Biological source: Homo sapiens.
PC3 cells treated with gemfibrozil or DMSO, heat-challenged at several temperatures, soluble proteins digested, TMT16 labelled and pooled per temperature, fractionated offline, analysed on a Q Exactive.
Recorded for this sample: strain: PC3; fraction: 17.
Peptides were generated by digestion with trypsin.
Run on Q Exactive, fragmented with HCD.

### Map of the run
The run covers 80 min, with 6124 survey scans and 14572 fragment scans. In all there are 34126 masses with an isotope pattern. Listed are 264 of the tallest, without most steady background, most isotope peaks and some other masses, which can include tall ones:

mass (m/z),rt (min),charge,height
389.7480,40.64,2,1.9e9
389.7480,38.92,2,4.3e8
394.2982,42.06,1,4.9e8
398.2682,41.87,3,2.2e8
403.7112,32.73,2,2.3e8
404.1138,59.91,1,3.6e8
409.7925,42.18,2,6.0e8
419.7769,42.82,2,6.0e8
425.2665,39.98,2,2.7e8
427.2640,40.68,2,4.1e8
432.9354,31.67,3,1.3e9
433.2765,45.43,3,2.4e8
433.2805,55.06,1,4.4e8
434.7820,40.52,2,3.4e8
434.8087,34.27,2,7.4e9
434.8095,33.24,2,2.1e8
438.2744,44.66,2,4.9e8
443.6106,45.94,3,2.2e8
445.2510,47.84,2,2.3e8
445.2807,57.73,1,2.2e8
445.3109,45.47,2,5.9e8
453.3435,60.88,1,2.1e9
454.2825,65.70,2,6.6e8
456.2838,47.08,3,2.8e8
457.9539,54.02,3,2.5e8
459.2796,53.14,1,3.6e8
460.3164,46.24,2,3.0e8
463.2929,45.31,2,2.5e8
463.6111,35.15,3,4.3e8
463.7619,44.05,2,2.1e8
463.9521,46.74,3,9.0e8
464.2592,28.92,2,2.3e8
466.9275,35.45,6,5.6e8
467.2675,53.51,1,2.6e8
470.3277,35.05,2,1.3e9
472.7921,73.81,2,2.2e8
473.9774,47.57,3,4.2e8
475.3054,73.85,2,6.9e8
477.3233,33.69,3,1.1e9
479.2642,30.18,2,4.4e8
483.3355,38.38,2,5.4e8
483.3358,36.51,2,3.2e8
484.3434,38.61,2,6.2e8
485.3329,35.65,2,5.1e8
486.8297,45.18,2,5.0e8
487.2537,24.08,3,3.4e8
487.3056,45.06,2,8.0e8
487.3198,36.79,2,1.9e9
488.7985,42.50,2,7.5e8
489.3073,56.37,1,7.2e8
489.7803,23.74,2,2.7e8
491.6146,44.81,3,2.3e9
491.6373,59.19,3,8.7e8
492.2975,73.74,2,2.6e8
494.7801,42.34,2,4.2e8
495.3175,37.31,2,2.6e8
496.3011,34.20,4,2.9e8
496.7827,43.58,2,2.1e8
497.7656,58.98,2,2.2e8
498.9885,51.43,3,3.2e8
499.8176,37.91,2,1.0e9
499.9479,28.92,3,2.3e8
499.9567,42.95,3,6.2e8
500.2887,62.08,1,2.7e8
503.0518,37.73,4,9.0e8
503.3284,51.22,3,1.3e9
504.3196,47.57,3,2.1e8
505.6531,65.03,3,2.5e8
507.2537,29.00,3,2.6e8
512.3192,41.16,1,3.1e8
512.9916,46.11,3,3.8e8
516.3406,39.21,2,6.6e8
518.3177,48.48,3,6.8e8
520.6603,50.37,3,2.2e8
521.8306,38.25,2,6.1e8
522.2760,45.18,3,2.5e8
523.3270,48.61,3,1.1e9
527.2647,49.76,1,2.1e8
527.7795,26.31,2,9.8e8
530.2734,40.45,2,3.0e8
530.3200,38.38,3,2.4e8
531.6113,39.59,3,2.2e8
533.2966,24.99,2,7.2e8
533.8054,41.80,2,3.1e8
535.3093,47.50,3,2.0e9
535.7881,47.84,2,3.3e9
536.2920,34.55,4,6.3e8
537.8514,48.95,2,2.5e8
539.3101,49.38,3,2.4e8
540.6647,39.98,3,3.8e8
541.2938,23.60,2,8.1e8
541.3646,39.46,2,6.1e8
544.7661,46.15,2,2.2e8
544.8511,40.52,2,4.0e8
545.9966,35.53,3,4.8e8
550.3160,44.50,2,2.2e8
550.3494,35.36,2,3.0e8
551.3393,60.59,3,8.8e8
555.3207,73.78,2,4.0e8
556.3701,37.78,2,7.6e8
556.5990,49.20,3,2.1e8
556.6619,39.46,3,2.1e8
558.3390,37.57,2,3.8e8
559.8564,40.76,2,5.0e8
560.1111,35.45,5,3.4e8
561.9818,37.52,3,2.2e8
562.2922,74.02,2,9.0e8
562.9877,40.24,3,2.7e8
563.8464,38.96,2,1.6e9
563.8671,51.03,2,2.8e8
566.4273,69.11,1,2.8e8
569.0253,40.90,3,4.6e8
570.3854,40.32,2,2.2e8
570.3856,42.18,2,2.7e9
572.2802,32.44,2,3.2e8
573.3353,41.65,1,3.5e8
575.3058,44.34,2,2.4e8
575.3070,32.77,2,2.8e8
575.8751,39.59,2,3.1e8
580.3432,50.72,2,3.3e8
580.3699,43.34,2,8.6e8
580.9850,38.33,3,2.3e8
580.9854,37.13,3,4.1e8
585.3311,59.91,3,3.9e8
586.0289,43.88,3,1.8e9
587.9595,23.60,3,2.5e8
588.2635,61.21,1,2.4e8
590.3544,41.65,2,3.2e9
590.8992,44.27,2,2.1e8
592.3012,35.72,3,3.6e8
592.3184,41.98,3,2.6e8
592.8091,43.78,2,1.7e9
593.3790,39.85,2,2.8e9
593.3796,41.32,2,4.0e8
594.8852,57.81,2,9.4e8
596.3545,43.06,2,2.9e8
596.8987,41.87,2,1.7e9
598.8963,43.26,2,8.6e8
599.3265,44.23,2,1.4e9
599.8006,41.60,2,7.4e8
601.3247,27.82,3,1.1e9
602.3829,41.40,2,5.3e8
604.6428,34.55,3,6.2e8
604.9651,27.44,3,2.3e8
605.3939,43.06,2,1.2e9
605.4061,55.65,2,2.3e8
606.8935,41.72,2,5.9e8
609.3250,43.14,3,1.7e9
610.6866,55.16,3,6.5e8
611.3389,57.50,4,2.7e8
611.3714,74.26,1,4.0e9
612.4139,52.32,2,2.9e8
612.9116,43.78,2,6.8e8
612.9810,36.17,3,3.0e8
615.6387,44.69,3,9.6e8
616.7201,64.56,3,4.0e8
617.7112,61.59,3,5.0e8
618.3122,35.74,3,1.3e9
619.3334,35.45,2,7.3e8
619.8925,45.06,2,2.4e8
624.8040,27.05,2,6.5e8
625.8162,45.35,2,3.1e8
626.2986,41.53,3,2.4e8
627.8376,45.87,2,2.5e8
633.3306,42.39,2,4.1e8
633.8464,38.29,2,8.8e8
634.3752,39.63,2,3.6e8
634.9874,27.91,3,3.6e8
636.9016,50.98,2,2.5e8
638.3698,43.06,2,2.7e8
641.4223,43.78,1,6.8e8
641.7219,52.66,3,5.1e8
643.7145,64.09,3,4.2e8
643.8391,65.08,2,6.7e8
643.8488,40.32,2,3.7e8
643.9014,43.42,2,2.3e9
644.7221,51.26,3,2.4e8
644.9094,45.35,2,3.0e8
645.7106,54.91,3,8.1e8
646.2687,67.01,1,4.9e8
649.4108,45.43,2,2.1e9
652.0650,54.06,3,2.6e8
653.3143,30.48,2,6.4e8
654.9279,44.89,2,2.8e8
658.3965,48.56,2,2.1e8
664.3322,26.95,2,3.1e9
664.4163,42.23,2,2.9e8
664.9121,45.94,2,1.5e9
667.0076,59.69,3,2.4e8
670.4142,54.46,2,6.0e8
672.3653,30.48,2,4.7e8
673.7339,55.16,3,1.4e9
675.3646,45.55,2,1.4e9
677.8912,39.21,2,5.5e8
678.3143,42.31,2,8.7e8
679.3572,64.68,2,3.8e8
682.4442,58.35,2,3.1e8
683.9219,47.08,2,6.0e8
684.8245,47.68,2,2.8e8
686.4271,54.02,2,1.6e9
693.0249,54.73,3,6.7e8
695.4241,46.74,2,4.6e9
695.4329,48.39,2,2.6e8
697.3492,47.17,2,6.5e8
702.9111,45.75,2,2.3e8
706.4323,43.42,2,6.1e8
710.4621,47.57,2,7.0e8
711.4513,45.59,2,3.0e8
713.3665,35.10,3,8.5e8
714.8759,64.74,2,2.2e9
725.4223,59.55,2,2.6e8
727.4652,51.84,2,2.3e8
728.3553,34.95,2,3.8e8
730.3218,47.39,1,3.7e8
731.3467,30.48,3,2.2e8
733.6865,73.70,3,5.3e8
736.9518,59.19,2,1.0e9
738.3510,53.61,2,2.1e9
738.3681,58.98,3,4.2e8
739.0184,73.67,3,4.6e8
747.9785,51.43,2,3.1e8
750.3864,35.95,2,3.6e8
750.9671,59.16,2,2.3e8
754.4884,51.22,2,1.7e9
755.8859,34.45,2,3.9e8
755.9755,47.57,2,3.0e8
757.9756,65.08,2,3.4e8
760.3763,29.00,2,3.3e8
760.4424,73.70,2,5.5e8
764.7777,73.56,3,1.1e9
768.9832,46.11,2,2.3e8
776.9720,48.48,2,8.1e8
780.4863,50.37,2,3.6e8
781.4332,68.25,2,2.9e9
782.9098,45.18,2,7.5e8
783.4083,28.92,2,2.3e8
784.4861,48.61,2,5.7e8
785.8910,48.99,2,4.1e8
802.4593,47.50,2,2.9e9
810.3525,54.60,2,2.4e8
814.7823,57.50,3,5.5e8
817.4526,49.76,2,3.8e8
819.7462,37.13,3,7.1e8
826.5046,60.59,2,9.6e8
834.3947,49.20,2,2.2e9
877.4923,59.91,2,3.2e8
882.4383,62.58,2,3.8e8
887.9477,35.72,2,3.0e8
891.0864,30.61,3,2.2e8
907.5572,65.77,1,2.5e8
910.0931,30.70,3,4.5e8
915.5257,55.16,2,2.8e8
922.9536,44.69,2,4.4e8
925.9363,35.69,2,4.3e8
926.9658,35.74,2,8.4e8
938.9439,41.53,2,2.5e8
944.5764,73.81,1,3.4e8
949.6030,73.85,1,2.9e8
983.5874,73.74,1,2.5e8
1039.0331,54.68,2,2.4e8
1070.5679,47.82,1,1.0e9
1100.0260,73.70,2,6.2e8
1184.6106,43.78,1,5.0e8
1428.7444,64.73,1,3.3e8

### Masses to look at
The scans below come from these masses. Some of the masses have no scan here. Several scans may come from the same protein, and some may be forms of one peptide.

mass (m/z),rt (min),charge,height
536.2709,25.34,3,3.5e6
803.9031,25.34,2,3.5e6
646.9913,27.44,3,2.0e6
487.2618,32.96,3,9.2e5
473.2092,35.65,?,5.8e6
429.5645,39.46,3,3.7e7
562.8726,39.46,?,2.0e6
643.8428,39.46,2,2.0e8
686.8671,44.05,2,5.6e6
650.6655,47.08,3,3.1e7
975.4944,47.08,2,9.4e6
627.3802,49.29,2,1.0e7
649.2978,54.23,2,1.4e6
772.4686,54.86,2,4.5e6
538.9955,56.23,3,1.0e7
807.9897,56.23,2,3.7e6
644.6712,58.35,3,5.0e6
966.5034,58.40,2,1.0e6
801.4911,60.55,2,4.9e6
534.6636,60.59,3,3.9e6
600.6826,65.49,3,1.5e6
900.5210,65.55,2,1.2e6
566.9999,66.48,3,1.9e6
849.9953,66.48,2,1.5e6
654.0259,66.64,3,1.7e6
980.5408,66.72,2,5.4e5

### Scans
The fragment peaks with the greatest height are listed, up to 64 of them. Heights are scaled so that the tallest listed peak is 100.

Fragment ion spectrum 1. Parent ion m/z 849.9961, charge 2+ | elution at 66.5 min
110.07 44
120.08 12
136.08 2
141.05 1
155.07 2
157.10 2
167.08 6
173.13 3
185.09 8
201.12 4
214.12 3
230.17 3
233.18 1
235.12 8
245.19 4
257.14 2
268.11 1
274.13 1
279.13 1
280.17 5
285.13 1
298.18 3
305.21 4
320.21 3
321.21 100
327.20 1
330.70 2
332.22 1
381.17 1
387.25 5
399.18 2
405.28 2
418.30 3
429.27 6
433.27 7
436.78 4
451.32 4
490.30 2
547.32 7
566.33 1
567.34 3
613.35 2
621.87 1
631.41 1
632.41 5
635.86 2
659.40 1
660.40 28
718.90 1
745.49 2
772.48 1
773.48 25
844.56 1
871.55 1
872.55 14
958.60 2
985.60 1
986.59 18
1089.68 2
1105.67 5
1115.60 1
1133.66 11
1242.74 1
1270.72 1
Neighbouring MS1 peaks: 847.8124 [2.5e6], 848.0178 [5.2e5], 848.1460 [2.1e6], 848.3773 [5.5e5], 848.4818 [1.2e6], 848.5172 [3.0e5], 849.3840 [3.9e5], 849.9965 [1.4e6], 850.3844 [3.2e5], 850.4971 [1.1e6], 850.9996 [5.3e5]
Fragment matches: 110.07 [Imm-H]; 120.08 [Imm-F]; 157.10 [internal PS-CO]; 167.08 [internal PS-H2O]; 173.13 [internal SI-CO]; 185.09 [internal PS]; 201.12 [internal SI]; 214.12 [internal VN]; 235.12 [internal HP]; 245.19 [y2+]; 280.17 [internal PSI-H2O]; 298.18 [internal PSI]; 305.21 [intact tag]; 327.20 [internal LVN]; 332.22 [y3+]; 399.18 [internal NFH]; 405.28 [a1+]; 429.27 [y4+]; 433.27 [b1+]; 490.30 [b2+]; 547.32 [b3+]; 566.33 [y5+]; 632.41 [a4+]; 635.86 [b9++]; 660.40 [b4+]; 718.90 [b11-H2O++]; 745.49 [a5+]; 773.48 [b5+]; 844.56 [a6+]; 872.55 [b6+]; 958.60 [a7+]; 986.59 [b7+]; 1105.67 [a8+]; 1133.66 [b8+]; 1270.72 [b9+]
Best candidate: [+304.2071]-QGGLLVNFHPSIL
Match probability: 99%
Also possible: none

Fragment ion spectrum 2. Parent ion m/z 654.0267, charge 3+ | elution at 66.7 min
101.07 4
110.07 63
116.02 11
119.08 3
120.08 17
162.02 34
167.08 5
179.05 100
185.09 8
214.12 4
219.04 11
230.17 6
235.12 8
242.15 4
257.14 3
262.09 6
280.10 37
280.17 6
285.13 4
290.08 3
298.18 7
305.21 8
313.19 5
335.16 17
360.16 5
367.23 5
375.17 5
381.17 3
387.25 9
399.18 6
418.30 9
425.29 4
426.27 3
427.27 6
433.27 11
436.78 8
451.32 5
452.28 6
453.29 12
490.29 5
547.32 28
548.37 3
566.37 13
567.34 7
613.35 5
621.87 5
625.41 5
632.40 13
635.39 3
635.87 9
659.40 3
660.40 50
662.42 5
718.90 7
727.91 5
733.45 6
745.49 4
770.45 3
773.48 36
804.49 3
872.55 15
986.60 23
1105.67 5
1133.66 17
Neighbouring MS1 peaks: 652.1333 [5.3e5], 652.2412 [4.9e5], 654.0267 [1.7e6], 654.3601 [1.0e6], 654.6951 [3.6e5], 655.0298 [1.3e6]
Against scan 1, this peptide measures about 261.08 Da heavier. Recurring here: that scan's b2+, b3+, b4+, b5+, b6+, b7+, b8+ and b9++.
Fragment matches: 101.07 [Imm-Q]; 110.07 [Imm-H]; 120.08 [Imm-F]; 167.08 [internal PS-H2O]; 179.05 [y1+]; 185.09 [internal PS]; 214.12 [internal VN]; 235.12 [internal HP]; 257.14 [internal FH-CO]; 262.09 [y2-H2O+]; 280.10 [y2+]; 280.17 [internal PSI-H2O]; 285.13 [internal FH]; 298.18 [internal PSI]; 305.21 [intact tag]; 375.17 [y3-H2O+]; 399.18 [internal NFH]; 433.27 [b1+]; 490.29 [b2+]; 547.32 [b3+]; 632.40 [a4+]; 635.87 [b9++]; 660.40 [b4+]; 718.90 [b11-H2O++]; 727.91 [b11++]; 745.49 [a5+]; 773.48 [b5+]; 872.55 [b6+]; 986.60 [b7+]; 1105.67 [a8+]; 1133.66 [b8+]
Best candidate: [+304.2071]-QGGLLVNFHPSILTC[+57.0215]
Match probability: 99%
Also possible: none

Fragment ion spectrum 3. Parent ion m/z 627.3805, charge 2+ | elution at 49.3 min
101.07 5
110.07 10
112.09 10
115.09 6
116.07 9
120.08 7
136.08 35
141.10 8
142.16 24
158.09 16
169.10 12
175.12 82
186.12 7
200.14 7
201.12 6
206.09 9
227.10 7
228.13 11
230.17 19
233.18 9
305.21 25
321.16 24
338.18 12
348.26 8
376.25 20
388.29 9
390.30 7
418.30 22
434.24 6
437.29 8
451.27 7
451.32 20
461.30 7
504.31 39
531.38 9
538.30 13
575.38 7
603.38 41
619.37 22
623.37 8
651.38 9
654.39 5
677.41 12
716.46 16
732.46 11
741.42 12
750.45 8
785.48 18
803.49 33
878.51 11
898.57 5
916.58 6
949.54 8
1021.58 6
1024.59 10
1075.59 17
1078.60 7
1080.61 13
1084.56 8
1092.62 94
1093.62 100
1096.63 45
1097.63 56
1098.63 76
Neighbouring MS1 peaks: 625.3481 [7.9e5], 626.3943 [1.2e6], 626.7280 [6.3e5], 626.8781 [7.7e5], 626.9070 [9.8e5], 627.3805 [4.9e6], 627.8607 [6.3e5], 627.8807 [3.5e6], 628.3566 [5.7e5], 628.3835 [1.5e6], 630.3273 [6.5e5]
Fragment matches: 101.07 [Imm-Q]; 112.09 [Imm-R-NH3]; 136.08 [Imm-Y]; 158.09 [y1-NH3+]; 175.12 [y1+]; 305.21 [intact tag]; 321.16 [y2-NH3+]; 338.18 [y2+]; 348.26 [a1+]; 376.25 [b1+]; 434.24 [y3-NH3+]; 451.27 [y3+]; 504.31 [b2+]; 538.30 [y4+]; 575.38 [a3+]; 603.38 [b3+]; 651.38 [y5+]; 716.46 [b4+]; 750.45 [y6+]; 785.48 [b5-H2O+]; 803.49 [b5+]; 878.51 [y7+]; 898.57 [b6-H2O+]; 916.58 [b6+]
Best candidate: [+304.2071]-AQVLSLYR
Match probability: 99%
Also possible: none

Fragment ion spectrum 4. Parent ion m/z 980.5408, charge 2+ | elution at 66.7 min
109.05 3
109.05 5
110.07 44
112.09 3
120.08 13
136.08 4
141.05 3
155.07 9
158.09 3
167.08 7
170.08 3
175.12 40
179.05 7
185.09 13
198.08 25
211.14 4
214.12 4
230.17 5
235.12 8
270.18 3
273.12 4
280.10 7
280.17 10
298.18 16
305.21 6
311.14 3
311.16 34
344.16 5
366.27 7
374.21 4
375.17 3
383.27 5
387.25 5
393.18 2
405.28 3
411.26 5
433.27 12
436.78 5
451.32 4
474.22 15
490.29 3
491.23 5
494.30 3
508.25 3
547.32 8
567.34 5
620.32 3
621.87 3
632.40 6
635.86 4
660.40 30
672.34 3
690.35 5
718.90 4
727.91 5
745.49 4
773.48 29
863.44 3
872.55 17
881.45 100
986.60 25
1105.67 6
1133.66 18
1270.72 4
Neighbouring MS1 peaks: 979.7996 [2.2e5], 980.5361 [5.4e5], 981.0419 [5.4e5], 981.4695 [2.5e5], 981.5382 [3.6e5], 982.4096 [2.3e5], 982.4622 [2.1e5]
Same neutral mass as scan 2, at another charge and at about the same time. Recurring here: scan 2's b5+, b6+, b7+, b8+, b9++, b11++, y1+ and y2+.
Fragment matches: 110.07 [Imm-H]; 120.08 [Imm-F]; 179.05 [y1+]; 280.10 [y2+]; 280.17 [internal PSI-H2O]; 298.18 [internal PSI]; 305.21 [intact tag]; 375.17 [y3-H2O+]; 383.27 [internal GLLV]; 393.18 [y3+]; 405.28 [a1+]; 411.26 [internal PSIL]; 433.27 [b1+]; 490.29 [b2+]; 547.32 [b3+]; 632.40 [a4+]; 635.86 [b9++]; 660.40 [b4+]; 672.34 [y6-H2O+]; 690.35 [y6+]; 718.90 [b11-H2O++]; 727.91 [b11++]; 745.49 [a5+]; 773.48 [b5+]; 872.55 [b6+]; 986.60 [b7+]; 1105.67 [a8+]; 1133.66 [b8+]; 1270.72 [b9+]
Best candidate: [+304.2071]-QGGLLVNFHPSILTC[+57.0215]
Match probability: 90%
Also possible: none

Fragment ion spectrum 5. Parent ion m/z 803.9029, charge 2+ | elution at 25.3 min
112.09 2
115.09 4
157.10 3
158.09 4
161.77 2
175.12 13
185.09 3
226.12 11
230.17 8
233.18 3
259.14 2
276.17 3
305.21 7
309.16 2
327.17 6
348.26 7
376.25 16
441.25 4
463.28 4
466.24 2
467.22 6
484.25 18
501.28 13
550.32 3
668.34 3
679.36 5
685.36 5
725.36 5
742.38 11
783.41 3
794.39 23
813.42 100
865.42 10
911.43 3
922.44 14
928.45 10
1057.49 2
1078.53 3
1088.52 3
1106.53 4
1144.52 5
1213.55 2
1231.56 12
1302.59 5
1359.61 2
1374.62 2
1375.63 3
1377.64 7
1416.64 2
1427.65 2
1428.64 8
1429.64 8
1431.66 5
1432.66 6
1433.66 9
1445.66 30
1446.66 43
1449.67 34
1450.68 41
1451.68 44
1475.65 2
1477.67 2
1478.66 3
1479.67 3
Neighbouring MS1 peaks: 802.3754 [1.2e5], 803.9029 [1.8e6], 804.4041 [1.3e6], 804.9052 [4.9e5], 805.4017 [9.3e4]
Fragment matches: 112.09 [Imm-R-NH3]; 157.10 [internal PS-CO]; 158.09 [y1-NH3+]; 175.12 [y1+]; 185.09 [internal PS]; 226.12 [internal PQ]; 259.14 [y2-NH3+]; 276.17 [y2+]; 305.21 [intact tag]; 309.16 [internal PQT-H2O]; 327.17 [internal PQT]; 348.26 [a1+]; 376.25 [b1+]; 463.28 [b2+]; 484.25 [y4-NH3+]; 501.28 [y4+]; 550.32 [b3+]; 668.34 [y6-NH3+]; 679.36 [b4+]; 685.36 [y6+]; 725.36 [y7-NH3+]; 742.38 [y7+]; 794.39 [b5+]; 813.42 [y8+]; 865.42 [b6+]; 911.43 [y9-NH3+]; 922.44 [b7+]; 928.45 [y9+]; 1057.49 [y10+]; 1078.53 [a9+]; 1088.52 [b9-H2O+]; 1106.53 [b9+]; 1144.52 [y11+]; 1213.55 [y12-H2O+]; 1231.56 [y12+]
Best candidate: [+304.2071]-ASSEDAGPSPQTR
Match probability: 99%
Also possible: none

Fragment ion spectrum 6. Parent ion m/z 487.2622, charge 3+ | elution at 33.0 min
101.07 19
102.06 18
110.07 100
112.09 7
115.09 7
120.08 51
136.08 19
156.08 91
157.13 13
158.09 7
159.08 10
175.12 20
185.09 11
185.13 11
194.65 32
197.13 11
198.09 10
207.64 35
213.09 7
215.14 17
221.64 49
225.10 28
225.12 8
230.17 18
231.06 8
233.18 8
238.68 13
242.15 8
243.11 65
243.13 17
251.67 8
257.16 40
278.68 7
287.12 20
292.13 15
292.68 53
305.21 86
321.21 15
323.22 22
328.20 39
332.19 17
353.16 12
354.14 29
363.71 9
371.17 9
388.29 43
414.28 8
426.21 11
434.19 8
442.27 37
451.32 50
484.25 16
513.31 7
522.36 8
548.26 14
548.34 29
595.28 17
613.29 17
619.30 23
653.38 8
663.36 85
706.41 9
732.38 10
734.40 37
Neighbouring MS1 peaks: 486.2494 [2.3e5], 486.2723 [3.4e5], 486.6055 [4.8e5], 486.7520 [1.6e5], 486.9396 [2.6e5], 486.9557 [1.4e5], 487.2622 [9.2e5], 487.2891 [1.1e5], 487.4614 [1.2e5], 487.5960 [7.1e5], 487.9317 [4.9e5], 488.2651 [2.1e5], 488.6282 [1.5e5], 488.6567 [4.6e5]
Fragment matches: -
Best candidate: unknown

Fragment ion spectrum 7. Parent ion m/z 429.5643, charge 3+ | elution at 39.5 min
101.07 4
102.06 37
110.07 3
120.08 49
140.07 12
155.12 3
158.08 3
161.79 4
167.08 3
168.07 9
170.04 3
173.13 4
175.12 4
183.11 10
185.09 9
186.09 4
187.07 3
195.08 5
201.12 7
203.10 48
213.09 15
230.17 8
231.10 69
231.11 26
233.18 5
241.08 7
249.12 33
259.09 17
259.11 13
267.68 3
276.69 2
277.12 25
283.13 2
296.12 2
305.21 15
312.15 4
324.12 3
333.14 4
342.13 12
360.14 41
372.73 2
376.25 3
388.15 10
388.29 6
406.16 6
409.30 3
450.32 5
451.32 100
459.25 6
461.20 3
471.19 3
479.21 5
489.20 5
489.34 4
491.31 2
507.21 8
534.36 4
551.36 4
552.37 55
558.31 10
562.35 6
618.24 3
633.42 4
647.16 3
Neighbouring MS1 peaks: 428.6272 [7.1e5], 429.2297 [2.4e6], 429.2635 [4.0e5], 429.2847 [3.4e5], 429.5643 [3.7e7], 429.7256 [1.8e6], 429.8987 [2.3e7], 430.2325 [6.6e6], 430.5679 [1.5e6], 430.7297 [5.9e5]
Fragment matches: 102.06 [Imm-E]; 120.08 [Imm-F]; 173.13 [internal VT-CO]; 183.11 [internal VT-H2O]; 201.12 [internal VT]; 203.10 [a2+]; 213.09 [b2-H2O+]; 231.10 [b2+]; 241.08 [internal EE-H2O]; 249.12 [internal EF-CO]; 259.09 [internal EE]; 259.11 [internal EF-H2O]; 267.68 [y2-H2O++]; 276.69 [y2++]; 277.12 [internal EF]; 305.21 [intact tag]; 342.13 [b3-H2O+]; 360.14 [b3+]; 388.15 [internal EEF-H2O]; 406.16 [internal EEF]; 451.32 [y1+]; 479.21 [a4+]; 489.20 [b4-H2O+]; 507.21 [b4+]; 534.36 [y2-H2O+]; 552.37 [y2+]; 618.24 [b5-H2O+]; 633.42 [y3-H2O+]
Best candidate: TEEFEVTK[+304.2071]
Match probability: 98%
Also possible: none

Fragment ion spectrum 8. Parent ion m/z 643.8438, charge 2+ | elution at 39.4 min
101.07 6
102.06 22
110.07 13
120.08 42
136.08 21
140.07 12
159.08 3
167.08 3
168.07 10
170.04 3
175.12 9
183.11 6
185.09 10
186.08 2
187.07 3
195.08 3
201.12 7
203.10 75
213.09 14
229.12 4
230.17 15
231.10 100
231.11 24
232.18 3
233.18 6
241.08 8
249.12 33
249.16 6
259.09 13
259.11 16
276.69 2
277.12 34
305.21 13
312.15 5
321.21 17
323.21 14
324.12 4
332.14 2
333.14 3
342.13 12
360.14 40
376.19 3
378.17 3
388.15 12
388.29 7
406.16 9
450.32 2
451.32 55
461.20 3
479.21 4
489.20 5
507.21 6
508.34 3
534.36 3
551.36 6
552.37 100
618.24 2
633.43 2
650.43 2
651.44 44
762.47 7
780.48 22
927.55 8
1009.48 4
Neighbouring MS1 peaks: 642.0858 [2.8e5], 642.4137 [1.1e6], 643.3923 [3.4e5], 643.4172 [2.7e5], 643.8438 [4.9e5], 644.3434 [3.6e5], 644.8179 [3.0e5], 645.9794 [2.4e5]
The same neutral mass as scan 7, at another charge and at about the same time. Recurring here: scan 7's b2+, b3+, b4+, y1+ and y2+.
Fragment matches: 102.06 [Imm-E]; 120.08 [Imm-F]; 183.11 [internal VT-H2O]; 201.12 [internal VT]; 203.10 [a2+]; 213.09 [b2-H2O+]; 229.12 [internal EV]; 231.10 [b2+]; 241.08 [internal EE-H2O]; 249.12 [internal EF-CO]; 259.09 [internal EE]; 259.11 [internal EF-H2O]; 277.12 [internal EF]; 305.21 [intact tag]; 332.14 [a3+]; 342.13 [b3-H2O+]; 360.14 [b3+]; 376.19 [internal FEV]; 388.15 [internal EEF-H2O]; 406.16 [internal EEF]; 451.32 [y1+]; 479.21 [a4+]; 489.20 [b4-H2O+]; 507.21 [b4+]; 534.36 [y2-H2O+]; 552.37 [y2+]; 618.24 [b5-H2O+]; 633.43 [y3-H2O+]; 651.44 [y3+]; 762.47 [y4-H2O+]; 780.48 [y4+]; 927.55 [y5+]
Best candidate: TEEFEVTK[+304.2071]
Match probability: 99%
Also possible: none

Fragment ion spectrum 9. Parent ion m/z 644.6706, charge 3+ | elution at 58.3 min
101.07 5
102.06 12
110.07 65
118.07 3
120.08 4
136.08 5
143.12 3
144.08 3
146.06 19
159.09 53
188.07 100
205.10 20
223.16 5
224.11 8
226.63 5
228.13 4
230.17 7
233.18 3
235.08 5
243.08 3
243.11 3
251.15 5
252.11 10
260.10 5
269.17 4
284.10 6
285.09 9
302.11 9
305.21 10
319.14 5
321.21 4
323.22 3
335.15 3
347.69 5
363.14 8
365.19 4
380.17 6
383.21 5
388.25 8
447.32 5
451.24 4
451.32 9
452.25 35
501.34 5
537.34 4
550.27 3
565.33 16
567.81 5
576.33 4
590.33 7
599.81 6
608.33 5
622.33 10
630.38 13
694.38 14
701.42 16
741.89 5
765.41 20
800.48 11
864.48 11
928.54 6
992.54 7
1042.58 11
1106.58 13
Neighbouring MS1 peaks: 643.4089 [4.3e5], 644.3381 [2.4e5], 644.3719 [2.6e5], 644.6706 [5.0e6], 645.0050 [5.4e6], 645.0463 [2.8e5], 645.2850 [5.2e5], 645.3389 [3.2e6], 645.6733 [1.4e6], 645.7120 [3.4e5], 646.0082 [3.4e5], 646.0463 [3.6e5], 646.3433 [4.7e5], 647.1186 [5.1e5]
Fragment matches: 101.07 [Imm-Q]; 102.06 [Imm-E]; 110.07 [Imm-H]; 159.09 [Imm-W]; 205.10 [y1+]; 223.16 [internal HI-CO]; 224.11 [internal NH-CO]; 228.13 [internal VQ]; 243.11 [internal QN]; 251.15 [internal HI]; 252.11 [internal NH]; 302.11 [y2-NH3+]; 305.21 [intact tag]; 319.14 [y2+]; 365.19 [internal NHI]; 380.17 [internal QNH]; 452.25 [b1+]; 501.34 [b2-CH4SO+]; 537.34 [a2+]; 565.33 [b2+]; 622.33 [b8++]; 630.38 [b3-CH4SO+]; 694.38 [b3+]; 701.42 [b4-CH4SO+]; 741.89 [b11-H2O++]; 765.41 [b4+]; 800.48 [b5-CH4SO+]; 864.48 [b5+]; 928.54 [b6-CH4SO+]; 992.54 [b6+]; 1042.58 [b7-CH4SO+]; 1106.58 [b7+]
Best candidate: [+304.2071]-M[+15.9949]IEAVQNHIGSLNW
Match probability: 99%
Also possible: none

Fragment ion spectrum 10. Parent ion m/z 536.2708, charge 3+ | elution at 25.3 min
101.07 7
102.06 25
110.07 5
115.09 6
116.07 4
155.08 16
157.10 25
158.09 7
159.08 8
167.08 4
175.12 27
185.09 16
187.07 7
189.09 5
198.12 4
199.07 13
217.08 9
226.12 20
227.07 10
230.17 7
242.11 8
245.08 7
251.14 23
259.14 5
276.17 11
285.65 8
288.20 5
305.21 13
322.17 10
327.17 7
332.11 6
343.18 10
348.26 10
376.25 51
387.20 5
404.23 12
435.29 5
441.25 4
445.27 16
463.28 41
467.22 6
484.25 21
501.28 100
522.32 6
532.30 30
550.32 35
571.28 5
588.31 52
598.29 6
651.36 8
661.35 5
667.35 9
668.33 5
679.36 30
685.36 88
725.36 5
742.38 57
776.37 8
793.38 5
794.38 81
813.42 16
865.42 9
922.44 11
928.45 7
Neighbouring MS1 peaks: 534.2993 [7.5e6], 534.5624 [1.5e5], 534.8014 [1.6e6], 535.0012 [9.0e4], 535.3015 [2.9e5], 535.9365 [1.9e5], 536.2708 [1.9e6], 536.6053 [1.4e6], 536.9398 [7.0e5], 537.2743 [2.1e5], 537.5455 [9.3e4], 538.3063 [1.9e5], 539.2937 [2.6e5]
The same neutral mass as scan 5, at another charge and at about the same time. Recurring here: scan 5's b7+, y1+, y2+, y4+, y6+, y7+, y8+ and y9+.
Fragment matches: 101.07 [Imm-Q]; 102.06 [Imm-E]; 155.08 [internal GP]; 157.10 [internal PS-CO]; 158.09 [y1-NH3+]; 159.08 [internal DA-CO]; 167.08 [internal PS-H2O]; 175.12 [y1+]; 185.09 [internal PS]; 187.07 [internal DA]; 189.09 [internal SE-CO]; 198.12 [internal PQ-CO]; 199.07 [internal SE-H2O]; 217.08 [internal SE]; 226.12 [internal PQ]; 227.07 [internal ED-H2O]; 242.11 [internal GPS]; 245.08 [internal ED]; 251.14 [y4++]; 259.14 [y2-NH3+]; 276.17 [y2+]; 285.65 [y5-H2O++]; 305.21 [intact tag]; 327.17 [internal PQT]; 332.11 [internal SED]; 343.18 [y6++]; 348.26 [a1+]; 376.25 [b1+]; 387.20 [y3-NH3+]; 404.23 [y3+]; 435.29 [a2+]; 445.27 [b2-H2O+]; 463.28 [b2+]; 484.25 [y4-NH3+]; 501.28 [y4+]; 522.32 [a3+]; 532.30 [b3-H2O+]; 550.32 [b3+]; 571.28 [y5-NH3+]; 588.31 [y5+]; 651.36 [a4+]; 661.35 [b4-H2O+]; 667.35 [y6-H2O+]; 668.33 [y6-NH3+]; 679.36 [b4+]; 685.36 [y6+]; 725.36 [y7-NH3+]; 742.38 [y7+]; 776.37 [b5-H2O+]; 794.38 [b5+]; 813.42 [y8+]; 865.42 [b6+]; 922.44 [b7+]; 928.45 [y9+]
Best candidate: [+304.2071]-ASSEDAGPSPQTR
Match probability: 99%
Also possible: none

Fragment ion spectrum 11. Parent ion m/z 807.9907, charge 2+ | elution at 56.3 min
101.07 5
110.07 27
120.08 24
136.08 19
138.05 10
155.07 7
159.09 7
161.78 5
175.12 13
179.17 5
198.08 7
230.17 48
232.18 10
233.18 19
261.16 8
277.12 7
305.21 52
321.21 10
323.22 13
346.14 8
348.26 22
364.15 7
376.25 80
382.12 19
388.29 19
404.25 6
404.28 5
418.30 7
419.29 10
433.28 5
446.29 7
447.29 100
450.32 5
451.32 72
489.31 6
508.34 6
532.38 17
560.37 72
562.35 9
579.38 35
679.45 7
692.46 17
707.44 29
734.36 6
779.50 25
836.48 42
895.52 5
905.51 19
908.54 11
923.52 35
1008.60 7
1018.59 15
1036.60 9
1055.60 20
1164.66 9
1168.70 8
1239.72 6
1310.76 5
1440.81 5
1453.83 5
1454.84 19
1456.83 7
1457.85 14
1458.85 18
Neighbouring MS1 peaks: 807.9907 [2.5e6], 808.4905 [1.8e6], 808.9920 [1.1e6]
Fragment matches: 101.07 [Imm-Q]; 120.08 [Imm-F]; 261.16 [internal IF]; 277.12 [internal FE]; 305.21 [intact tag]; 346.14 [internal FES-H2O]; 348.26 [a1+]; 364.15 [internal FES]; 376.25 [b1+]; 419.29 [a2+]; 447.29 [b2+]; 451.32 [y1+]; 532.38 [a3+]; 560.37 [b3+]; 562.35 [y2-NH3+]; 579.38 [y2+]; 679.45 [a4+]; 692.46 [y3+]; 707.44 [b4+]; 779.50 [y4+]; 836.48 [b5+]; 895.52 [a6+]; 905.51 [b6-H2O+]; 908.54 [y5+]; 923.52 [b6+]; 1008.60 [a7+]; 1018.59 [b7-H2O+]; 1036.60 [b7+]; 1055.60 [y6+]; 1164.66 [b8+]; 1239.72 [y8+]
Best candidate: [+304.2071]-AAIFESIQK[+304.2071]
Match probability: 65%
Also possible: [+304.2071]-AALFESIQK[+304.2071] (30%)
The sequence fits with Ile and with Leu.

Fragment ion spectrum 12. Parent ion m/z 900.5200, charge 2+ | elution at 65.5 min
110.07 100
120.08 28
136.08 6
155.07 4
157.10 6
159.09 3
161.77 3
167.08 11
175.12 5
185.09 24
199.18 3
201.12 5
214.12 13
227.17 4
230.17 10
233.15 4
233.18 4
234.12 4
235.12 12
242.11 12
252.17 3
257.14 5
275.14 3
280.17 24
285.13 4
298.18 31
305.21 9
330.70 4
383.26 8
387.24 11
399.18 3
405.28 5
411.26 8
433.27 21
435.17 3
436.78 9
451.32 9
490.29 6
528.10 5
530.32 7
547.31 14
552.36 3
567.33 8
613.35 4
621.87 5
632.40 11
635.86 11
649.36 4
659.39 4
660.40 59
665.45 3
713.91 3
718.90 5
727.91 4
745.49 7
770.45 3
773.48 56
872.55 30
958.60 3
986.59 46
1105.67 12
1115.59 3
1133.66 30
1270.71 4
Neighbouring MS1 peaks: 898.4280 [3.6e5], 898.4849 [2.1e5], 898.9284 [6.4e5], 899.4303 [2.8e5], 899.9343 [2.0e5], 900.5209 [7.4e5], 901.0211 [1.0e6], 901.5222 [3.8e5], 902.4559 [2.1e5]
Compared with scan 1, the neutral mass is about 101.05 Da heavier. The peaks in common include scan 1's b2+, b3+, b4+, b5+, b6+, b7+, b8+ and b9++. Moved by the same mass: scan 1's y4+ to 530.32 (y5+ here).
Fragment matches: 110.07 [Imm-H]; 120.08 [Imm-F]; 157.10 [internal PS-CO]; 167.08 [internal PS-H2O]; 185.09 [internal PS]; 199.18 [internal LL-CO]; 201.12 [internal SI]; 214.12 [internal VN]; 227.17 [internal LL]; 233.15 [y2+]; 235.12 [internal HP]; 257.14 [internal FH-CO]; 280.17 [internal PSI-H2O]; 285.13 [internal FH]; 298.18 [internal PSI]; 305.21 [intact tag]; 383.26 [internal GLLV]; 399.18 [internal NFH]; 405.28 [a1+]; 411.26 [internal PSIL]; 433.27 [b1+]; 490.29 [b2+]; 530.32 [y5+]; 547.31 [b3+]; 632.40 [a4+]; 635.86 [b9++]; 649.36 [y6-H2O+]; 660.40 [b4+]; 718.90 [b11-H2O++]; 727.91 [b11++]; 745.49 [a5+]; 773.48 [b5+]; 872.55 [b6+]; 958.60 [a7+]; 986.59 [b7+]; 1105.67 [a8+]; 1133.66 [b8+]
Best candidate: [+304.2071]-QGGLLVNFHPSILT
Match probability: 98%
Also possible: none

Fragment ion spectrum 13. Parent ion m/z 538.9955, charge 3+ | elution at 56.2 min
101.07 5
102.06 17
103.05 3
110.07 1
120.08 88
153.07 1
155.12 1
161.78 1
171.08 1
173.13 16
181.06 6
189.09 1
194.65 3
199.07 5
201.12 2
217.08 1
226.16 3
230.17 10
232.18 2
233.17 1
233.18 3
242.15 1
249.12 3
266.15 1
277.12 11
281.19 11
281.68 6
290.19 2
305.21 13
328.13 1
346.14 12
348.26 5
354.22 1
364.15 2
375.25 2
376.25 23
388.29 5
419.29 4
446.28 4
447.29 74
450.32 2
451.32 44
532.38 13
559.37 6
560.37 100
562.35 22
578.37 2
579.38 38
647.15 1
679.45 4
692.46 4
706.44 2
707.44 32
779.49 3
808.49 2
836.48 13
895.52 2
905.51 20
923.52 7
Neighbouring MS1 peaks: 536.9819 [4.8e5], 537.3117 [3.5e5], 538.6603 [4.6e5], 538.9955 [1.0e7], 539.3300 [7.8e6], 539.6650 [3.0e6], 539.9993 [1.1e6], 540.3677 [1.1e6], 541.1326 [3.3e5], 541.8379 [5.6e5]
Fragment matches: 101.07 [Imm-Q]; 102.06 [Imm-E]; 120.08 [Imm-F]; 173.13 [internal SI-CO]; 189.09 [internal ES-CO]; 199.07 [internal ES-H2O]; 201.12 [internal SI]; 217.08 [internal ES]; 226.16 [y1++]; 242.15 [internal IQ]; 249.12 [internal FE-CO]; 277.12 [internal FE]; 281.68 [y2-NH3++]; 290.19 [y2++]; 305.21 [intact tag]; 346.14 [internal FES-H2O]; 348.26 [a1+]; 364.15 [internal FES]; 376.25 [b1+]; 419.29 [a2+]; 447.29 [b2+]; 451.32 [y1+]; 532.38 [a3+]; 560.37 [b3+]; 562.35 [y2-NH3+]; 579.38 [y2+]; 679.45 [a4+]; 692.46 [y3+]; 707.44 [b4+]; 779.49 [y4+]; 808.49 [a5+]; 836.48 [b5+]; 895.52 [a6+]; 905.51 [b6-H2O+]; 923.52 [b6+]
Best candidate: [+304.2071]-AAIFESIQK[+304.2071]
Match probability: 65%
Also possible: [+304.2071]-AALFESIQK[+304.2071] (30%)
The sequence fits with Ile and with Leu.

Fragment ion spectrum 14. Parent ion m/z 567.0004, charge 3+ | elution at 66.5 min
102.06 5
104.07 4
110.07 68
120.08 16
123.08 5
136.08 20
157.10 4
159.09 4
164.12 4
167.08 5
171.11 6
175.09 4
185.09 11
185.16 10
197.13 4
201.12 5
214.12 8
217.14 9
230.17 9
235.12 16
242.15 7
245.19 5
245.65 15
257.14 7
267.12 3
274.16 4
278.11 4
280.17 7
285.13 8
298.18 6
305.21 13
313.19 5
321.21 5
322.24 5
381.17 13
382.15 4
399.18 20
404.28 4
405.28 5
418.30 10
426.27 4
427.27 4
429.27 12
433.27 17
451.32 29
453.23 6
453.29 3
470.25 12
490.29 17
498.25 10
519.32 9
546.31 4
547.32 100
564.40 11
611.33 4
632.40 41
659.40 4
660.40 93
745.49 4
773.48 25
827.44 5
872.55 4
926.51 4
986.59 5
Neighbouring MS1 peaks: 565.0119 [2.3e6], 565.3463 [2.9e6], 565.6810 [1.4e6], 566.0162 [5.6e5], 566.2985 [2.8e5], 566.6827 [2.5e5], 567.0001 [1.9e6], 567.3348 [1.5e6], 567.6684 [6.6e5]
The same neutral mass as scan 1, at another charge and at about the same time. Shared peaks include scan 1's b2+, b3+, b4+, b5+, b6+, b7+, y2+ and y4+.
Fragment matches: 110.07 [Imm-H]; 120.08 [Imm-F]; 157.10 [internal PS-CO]; 167.08 [internal PS-H2O]; 171.11 [internal GL]; 185.09 [internal PS]; 201.12 [internal SI]; 214.12 [internal VN]; 235.12 [internal HP]; 245.19 [y2+]; 257.14 [internal FH-CO]; 280.17 [internal PSI-H2O]; 285.13 [internal FH]; 298.18 [internal PSI]; 305.21 [intact tag]; 399.18 [internal NFH]; 405.28 [a1+]; 429.27 [y4+]; 433.27 [b1+]; 490.29 [b2+]; 498.25 [internal VNFH]; 519.32 [a3+]; 547.32 [b3+]; 632.40 [a4+]; 660.40 [b4+]; 745.49 [a5+]; 773.48 [b5+]; 827.44 [y7+]; 872.55 [b6+]; 926.51 [y8+]; 986.59 [b7+]
Best candidate: [+304.2071]-QGGLLVNFHPSIL
Match probability: 99%
Also possible: none

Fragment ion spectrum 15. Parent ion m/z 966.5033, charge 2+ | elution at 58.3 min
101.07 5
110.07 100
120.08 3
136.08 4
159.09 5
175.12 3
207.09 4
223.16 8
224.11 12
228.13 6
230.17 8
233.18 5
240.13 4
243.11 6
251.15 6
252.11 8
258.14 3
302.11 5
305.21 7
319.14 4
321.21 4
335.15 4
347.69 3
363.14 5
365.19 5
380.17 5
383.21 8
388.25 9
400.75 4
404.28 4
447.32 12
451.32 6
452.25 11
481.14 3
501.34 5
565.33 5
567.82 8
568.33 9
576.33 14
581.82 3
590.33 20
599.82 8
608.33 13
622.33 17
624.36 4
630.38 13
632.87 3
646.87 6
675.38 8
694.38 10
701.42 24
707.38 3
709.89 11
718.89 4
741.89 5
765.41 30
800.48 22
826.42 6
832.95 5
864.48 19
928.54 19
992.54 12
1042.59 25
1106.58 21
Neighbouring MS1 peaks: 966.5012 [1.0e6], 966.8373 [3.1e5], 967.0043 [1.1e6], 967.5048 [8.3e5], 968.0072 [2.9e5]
The same neutral mass as scan 9, at another charge and at about the same time. Shared peaks include scan 9's b2+, b3+, b4+, b5+, b6+, b7+, b8++ and y2+.
Fragment matches: 101.07 [Imm-Q]; 110.07 [Imm-H]; 159.09 [Imm-W]; 240.13 [internal IGS-H2O]; 258.14 [internal IGS]; 302.11 [y2-NH3+]; 305.21 [intact tag]; 319.14 [y2+]; 365.19 [internal NHI]; 380.17 [internal QNH]; 452.25 [b1+]; 501.34 [b2-CH4SO+]; 565.33 [b2+]; 622.33 [b8++]; 630.38 [b3-CH4SO+]; 694.38 [b3+]; 701.42 [b4-CH4SO+]; 707.38 [b10++]; 741.89 [b11-H2O++]; 765.41 [b4+]; 800.48 [b5-CH4SO+]; 826.42 [y7+]; 864.48 [b5+]; 928.54 [b6-CH4SO+]; 992.54 [b6+]; 1042.59 [b7-CH4SO+]; 1106.58 [b7+]
Best candidate: [+304.2071]-M[+15.9949]IEAVQNHIGSLNW
Match probability: 99%
Also possible: none

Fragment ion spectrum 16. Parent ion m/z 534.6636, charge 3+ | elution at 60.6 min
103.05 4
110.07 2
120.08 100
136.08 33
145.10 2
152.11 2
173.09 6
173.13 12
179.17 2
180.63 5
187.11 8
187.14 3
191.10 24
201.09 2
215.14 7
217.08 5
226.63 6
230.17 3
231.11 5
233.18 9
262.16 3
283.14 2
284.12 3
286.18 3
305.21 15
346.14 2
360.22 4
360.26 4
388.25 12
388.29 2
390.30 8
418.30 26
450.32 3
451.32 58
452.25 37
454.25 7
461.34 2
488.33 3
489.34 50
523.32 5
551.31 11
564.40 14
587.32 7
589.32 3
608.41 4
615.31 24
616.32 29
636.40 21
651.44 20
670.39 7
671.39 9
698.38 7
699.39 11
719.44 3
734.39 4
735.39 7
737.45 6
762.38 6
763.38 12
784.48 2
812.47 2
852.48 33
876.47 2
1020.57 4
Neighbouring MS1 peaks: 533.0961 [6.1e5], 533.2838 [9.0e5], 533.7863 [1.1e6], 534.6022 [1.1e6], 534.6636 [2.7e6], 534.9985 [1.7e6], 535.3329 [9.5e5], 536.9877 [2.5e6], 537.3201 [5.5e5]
Fragment matches: 120.08 [Imm-F]; 187.11 [internal VS]; 217.08 [internal TD]; 305.21 [intact tag]; 390.30 [a1+]; 418.30 [b1+]; 451.32 [y1+]; 461.34 [a2+]; 489.34 [b2+]; 564.40 [y2+]; 608.41 [a3+]; 636.40 [b3+]; 651.44 [y3+]; 719.44 [b4-H2O+]; 737.45 [b4+]; 852.48 [b5+]; 1020.57 [b7-H2O+]
Best candidate: [+304.2071]-LAFTDVSIK[+304.2071]
Match probability: 99%
Also possible: none

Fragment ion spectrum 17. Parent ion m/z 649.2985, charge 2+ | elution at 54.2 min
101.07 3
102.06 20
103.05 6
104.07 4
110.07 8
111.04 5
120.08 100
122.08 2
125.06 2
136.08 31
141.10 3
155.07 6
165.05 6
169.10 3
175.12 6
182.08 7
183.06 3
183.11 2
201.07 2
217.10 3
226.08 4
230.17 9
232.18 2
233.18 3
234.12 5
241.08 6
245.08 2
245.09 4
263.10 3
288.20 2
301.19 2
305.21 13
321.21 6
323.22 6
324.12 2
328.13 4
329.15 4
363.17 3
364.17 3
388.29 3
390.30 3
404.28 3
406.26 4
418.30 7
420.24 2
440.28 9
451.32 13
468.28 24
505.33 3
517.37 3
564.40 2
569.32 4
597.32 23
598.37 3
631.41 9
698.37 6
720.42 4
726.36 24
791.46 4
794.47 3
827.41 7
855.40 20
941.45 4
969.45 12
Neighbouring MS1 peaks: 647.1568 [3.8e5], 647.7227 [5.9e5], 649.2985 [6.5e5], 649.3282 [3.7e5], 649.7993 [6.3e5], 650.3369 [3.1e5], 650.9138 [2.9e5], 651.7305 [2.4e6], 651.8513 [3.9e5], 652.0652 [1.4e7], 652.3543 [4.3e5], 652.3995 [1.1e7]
Fragment matches: 102.06 [Imm-E]; 120.08 [Imm-F]; 136.08 [Imm-Y]; 182.08 [y1+]; 305.21 [intact tag]; 329.15 [y2+]; 440.28 [a1+]; 468.28 [b1+]; 569.32 [a2+]; 597.32 [b2+]; 698.37 [a3+]; 726.36 [b3+]; 827.41 [a4+]; 855.40 [b4+]; 941.45 [a5+]; 969.45 [b5+]
Best candidate: [+304.2071]-YEEENFY
Match probability: 98%
Also possible: none

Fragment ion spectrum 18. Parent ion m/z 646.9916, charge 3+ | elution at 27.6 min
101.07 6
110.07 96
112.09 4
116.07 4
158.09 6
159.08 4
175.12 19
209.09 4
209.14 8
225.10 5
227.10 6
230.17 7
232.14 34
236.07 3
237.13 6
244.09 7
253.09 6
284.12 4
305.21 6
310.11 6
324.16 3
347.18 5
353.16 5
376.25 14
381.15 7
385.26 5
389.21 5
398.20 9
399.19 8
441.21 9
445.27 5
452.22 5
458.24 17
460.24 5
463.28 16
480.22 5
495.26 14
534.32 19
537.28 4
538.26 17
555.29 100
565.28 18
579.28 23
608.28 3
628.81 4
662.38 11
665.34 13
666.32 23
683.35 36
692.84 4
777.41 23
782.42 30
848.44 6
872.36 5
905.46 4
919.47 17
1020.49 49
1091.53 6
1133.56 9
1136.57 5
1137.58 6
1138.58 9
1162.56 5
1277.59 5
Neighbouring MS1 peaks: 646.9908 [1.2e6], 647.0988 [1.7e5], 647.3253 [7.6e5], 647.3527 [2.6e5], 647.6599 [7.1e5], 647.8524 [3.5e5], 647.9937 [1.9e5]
Fragment matches: 101.07 [Imm-Q]; 110.07 [Imm-H]; 112.09 [Imm-R-NH3]; 158.09 [y1-NH3+]; 159.08 [internal SA]; 175.12 [y1+]; 209.09 [internal PE-H2O]; 209.14 [internal HV-CO]; 225.10 [internal DH-CO]; 227.10 [internal PE]; 232.14 [y2+]; 237.13 [internal HV]; 244.09 [internal QD]; 253.09 [internal DH]; 284.12 [internal PEG]; 305.21 [intact tag]; 310.11 [internal GDH]; 324.16 [internal PPE]; 376.25 [b1+]; 381.15 [internal AGDH]; 441.21 [y4-NH3+]; 445.27 [b2-H2O+]; 458.24 [y4+]; 460.24 [y8++]; 463.28 [b2+]; 480.22 [internal DHVQ]; 534.32 [b3+]; 537.28 [y5-H2O+]; 538.26 [y5-NH3+]; 555.29 [y5+]; 579.28 [b9++]; 628.81 [b10++]; 662.38 [b4+]; 665.34 [y6-H2O+]; 666.32 [y6-NH3+]; 683.35 [y6+]; 692.84 [b11++]; 777.41 [b5+]; 782.42 [y7+]; 848.44 [b6+]; 905.46 [b7+]; 919.47 [y8+]; 1020.49 [b8+]; 1091.53 [y10+]; 1162.56 [y11+]; 1277.59 [y12+]
Best candidate: [+304.2071]-ASAQDAGDHVQPPEGR
Match probability: 99%
Also possible: none

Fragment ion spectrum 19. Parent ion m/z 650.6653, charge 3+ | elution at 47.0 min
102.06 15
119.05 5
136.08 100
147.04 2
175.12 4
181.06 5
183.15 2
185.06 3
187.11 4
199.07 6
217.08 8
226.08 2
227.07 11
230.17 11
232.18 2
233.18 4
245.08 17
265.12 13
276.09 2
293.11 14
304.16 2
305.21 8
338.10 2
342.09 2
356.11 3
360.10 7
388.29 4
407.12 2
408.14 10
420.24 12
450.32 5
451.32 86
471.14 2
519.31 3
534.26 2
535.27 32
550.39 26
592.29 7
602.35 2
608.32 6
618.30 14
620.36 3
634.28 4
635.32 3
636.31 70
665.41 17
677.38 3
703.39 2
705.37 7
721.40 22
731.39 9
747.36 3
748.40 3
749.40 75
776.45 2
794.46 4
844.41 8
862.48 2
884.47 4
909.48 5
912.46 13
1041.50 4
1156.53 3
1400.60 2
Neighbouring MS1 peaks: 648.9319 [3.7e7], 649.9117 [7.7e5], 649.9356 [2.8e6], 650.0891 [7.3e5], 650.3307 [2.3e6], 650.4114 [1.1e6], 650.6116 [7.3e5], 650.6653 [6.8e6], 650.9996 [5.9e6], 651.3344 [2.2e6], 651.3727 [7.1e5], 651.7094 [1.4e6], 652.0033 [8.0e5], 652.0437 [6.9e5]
Fragment matches: 102.06 [Imm-E]; 136.08 [Imm-Y]; 199.07 [internal DT-H2O]; 217.08 [internal DT]; 227.07 [internal ED-H2O]; 245.08 [internal ED]; 265.12 [internal YE-CO]; 293.11 [internal YE]; 305.21 [intact tag]; 342.09 [internal DED-H2O]; 360.10 [internal DED]; 408.14 [internal YED]; 420.24 [b1+]; 451.32 [y1+]; 535.27 [b2+]; 550.39 [y2+]; 592.29 [y7-H2O++]; 608.32 [a3+]; 618.30 [b3-H2O+]; 636.31 [b3+]; 665.41 [y3+]; 721.40 [a4+]; 731.39 [b4-H2O+]; 749.40 [b4+]; 776.45 [y4-H2O+]; 794.46 [y4+]; 884.47 [a5+]; 909.48 [y5+]; 912.46 [b5+]; 1041.50 [b6+]; 1156.53 [b7+]; 1400.60 [b9+]
Best candidate: [+304.2071]-DDTIYEDEDVK[+304.2071]
Match probability: 99%
Also possible: none

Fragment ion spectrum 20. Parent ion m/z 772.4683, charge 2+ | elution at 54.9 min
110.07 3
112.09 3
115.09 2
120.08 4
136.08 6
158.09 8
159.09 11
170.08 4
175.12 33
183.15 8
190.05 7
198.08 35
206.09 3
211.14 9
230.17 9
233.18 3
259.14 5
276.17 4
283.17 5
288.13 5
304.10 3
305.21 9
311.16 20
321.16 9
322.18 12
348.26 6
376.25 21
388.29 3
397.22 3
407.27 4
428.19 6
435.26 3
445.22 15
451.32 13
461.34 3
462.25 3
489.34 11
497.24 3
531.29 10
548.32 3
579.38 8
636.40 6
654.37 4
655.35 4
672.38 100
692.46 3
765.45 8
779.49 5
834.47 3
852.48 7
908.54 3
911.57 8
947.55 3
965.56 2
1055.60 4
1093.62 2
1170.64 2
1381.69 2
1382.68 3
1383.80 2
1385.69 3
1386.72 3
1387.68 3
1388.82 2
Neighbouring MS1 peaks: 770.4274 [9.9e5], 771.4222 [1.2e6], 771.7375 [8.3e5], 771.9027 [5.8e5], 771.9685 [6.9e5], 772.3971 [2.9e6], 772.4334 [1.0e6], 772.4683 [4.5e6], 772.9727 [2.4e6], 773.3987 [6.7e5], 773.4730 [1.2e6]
Fragment matches: 120.08 [Imm-F]; 305.21 [intact tag]; 348.26 [a1+]; 376.25 [b1+]; 451.32 [y1+]; 461.34 [a2+]; 489.34 [b2+]; 579.38 [y2+]; 636.40 [b3+]; 692.46 [y3+]; 765.45 [b4+]; 779.49 [y4+]; 834.47 [b5-H2O+]; 852.48 [b5+]; 908.54 [y5+]; 947.55 [b6-H2O+]; 965.56 [b6+]; 1055.60 [y6+]; 1093.62 [b7+]
Best candidate: [+304.2071]-AIFESIQK[+304.2071]
Match probability: 65%
Also possible: [+304.2071]-ALFESIQK[+304.2071] (30%)
The sequence fits with Ile and with Leu.

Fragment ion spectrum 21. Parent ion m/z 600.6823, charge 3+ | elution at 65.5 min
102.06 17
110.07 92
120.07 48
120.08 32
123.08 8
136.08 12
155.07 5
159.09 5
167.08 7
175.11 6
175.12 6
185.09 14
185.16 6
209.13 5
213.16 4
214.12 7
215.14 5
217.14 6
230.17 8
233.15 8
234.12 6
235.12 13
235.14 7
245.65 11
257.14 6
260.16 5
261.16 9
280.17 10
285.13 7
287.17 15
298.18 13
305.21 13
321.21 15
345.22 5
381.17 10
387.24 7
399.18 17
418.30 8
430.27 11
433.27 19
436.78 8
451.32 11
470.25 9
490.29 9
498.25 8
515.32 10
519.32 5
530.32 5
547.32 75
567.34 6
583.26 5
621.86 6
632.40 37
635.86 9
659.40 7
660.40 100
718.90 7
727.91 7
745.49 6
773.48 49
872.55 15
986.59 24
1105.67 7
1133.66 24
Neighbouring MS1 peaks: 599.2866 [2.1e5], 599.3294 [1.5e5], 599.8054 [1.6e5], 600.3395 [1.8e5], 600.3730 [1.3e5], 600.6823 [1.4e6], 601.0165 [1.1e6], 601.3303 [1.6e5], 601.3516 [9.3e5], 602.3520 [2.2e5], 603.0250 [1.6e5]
The same neutral mass as scan 12, in a different charge state and at about the same time. Shared peaks include scan 12's b5+, b6+, b7+, b8+, b9++, b11++, y2+ and y5+.
Fragment matches: 102.06 [y1-H2O+]; 110.07 [Imm-H]; 120.07 [y1+]; 120.08 [Imm-F]; 167.08 [internal PS-H2O]; 185.09 [internal PS]; 185.16 [internal LV-CO]; 213.16 [internal LV]; 214.12 [internal VN]; 215.14 [y2-H2O+]; 233.15 [y2+]; 235.12 [internal HP]; 257.14 [internal FH-CO]; 280.17 [internal PSI-H2O]; 285.13 [internal FH]; 298.18 [internal PSI]; 305.21 [intact tag]; 399.18 [internal NFH]; 433.27 [b1+]; 490.29 [b2+]; 498.25 [internal VNFH]; 519.32 [a3+]; 530.32 [y5+]; 547.32 [b3+]; 632.40 [a4+]; 635.86 [b9++]; 660.40 [b4+]; 718.90 [b11-H2O++]; 727.91 [b11++]; 745.49 [a5+]; 773.48 [b5+]; 872.55 [b6+]; 986.59 [b7+]; 1105.67 [a8+]; 1133.66 [b8+]
Best candidate: [+304.2071]-QGGLLVNFHPSILT
Match probability: 98%
Also possible: none

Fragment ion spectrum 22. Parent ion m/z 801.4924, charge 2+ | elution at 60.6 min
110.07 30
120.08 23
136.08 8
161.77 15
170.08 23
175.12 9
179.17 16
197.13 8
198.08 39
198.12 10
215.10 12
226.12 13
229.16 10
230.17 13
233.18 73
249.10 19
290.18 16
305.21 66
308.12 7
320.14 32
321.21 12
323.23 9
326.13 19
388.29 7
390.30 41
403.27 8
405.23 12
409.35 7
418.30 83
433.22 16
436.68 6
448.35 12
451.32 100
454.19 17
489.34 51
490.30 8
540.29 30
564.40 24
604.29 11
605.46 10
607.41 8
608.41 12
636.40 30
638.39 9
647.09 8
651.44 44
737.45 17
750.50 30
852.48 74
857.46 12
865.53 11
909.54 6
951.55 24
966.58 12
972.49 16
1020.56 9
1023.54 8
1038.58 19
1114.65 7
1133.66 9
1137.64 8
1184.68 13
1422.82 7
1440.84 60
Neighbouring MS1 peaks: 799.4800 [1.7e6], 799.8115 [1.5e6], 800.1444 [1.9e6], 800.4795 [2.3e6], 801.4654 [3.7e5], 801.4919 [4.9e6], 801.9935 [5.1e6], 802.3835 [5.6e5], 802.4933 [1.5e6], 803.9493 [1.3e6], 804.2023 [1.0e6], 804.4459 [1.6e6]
The same neutral mass as scan 16, at another charge and at about the same time. Shared peaks include that scan's b1+, b2+, b3+, b4+, b5+, y1+, y2+ and y3+.
Fragment matches: 120.08 [Imm-F]; 215.10 [internal DV]; 305.21 [intact tag]; 390.30 [a1+]; 418.30 [b1+]; 451.32 [y1+]; 489.34 [b2+]; 564.40 [y2+]; 608.41 [a3+]; 636.40 [b3+]; 651.44 [y3+]; 737.45 [b4+]; 750.50 [y4+]; 852.48 [b5+]; 865.53 [y5+]; 951.55 [b6+]; 966.58 [y6+]; 1020.56 [b7-H2O+]; 1038.58 [b7+]; 1133.66 [b8-H2O+]; 1184.68 [y8+]
Best candidate: [+304.2071]-LAFTDVSIK[+304.2071]
Match probability: 99%
Also possible: none

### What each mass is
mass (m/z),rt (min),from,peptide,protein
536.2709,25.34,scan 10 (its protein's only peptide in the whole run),[+304.2071]-ASSEDAGPSPQTR,KIAA1217 (rests on one peptide)
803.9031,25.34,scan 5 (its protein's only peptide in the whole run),[+304.2071]-ASSEDAGPSPQTR,KIAA1217 (rests on one peptide)
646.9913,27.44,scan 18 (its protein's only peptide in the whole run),[+304.2071]-ASAQDAGDHVQPPEGR,PINX1 (rests on one peptide)
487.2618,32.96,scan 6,no label,-
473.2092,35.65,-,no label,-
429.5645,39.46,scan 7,TEEFEVTK[+304.2071],MYDGF
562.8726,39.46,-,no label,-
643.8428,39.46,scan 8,TEEFEVTK[+304.2071],MYDGF
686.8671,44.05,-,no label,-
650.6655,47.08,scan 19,[+304.2071]-DDTIYEDEDVK[+304.2071],UQCRB
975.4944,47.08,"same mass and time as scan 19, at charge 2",[+304.2071]-DDTIYEDEDVK[+304.2071],UQCRB
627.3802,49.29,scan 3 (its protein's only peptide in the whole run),[+304.2071]-AQVLSLYR,LYRM4 (rests on one peptide)
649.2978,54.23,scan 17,[+304.2071]-YEEENFY,UQCRB
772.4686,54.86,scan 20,[+304.2071]-AIFESIQK[+304.2071] (I or L uncertain),CAND1 (or a close relative)
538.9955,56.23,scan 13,[+304.2071]-AAIFESIQK[+304.2071] (I or L uncertain),CAND1 (or a close relative)
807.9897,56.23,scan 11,[+304.2071]-AAIFESIQK[+304.2071] (I or L uncertain),CAND1 (or a close relative)
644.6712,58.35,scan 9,[+304.2071]-M[+15.9949]IEAVQNHIGSLNW,TXNRD1
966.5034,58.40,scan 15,[+304.2071]-M[+15.9949]IEAVQNHIGSLNW,TXNRD1
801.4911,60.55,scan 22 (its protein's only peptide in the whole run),[+304.2071]-LAFTDVSIK[+304.2071],MX1 (rests on one peptide)
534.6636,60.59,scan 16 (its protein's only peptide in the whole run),[+304.2071]-LAFTDVSIK[+304.2071],MX1 (rests on one peptide)
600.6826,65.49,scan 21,[+304.2071]-QGGLLVNFHPSILT,CAND1
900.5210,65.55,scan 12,[+304.2071]-QGGLLVNFHPSILT,CAND1
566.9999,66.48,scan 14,[+304.2071]-QGGLLVNFHPSIL,CAND1
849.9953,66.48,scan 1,[+304.2071]-QGGLLVNFHPSIL,CAND1
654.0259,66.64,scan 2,[+304.2071]-QGGLLVNFHPSILTC[+57.0215],CAND1
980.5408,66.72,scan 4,[+304.2071]-QGGLLVNFHPSILTC[+57.0215],CAND1

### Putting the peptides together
- Scans 1, 2, 4, 11, 12, 13, 14, 20 and 21: 5 peptides of Cullin-associated NEDD8-dissociated protein 1 (CAND1, Q86VP6). These scans cover residues 165-179 and 1209-1217 of its 1230 residues. 2 of the peptides could also come from a close relative.
- Scans 17 and 19: 2 peptides of Cytochrome b-c1 complex subunit 7 (UQCRB, P14927). These scans cover residues 35-45 and 84-90 of its 111 residues.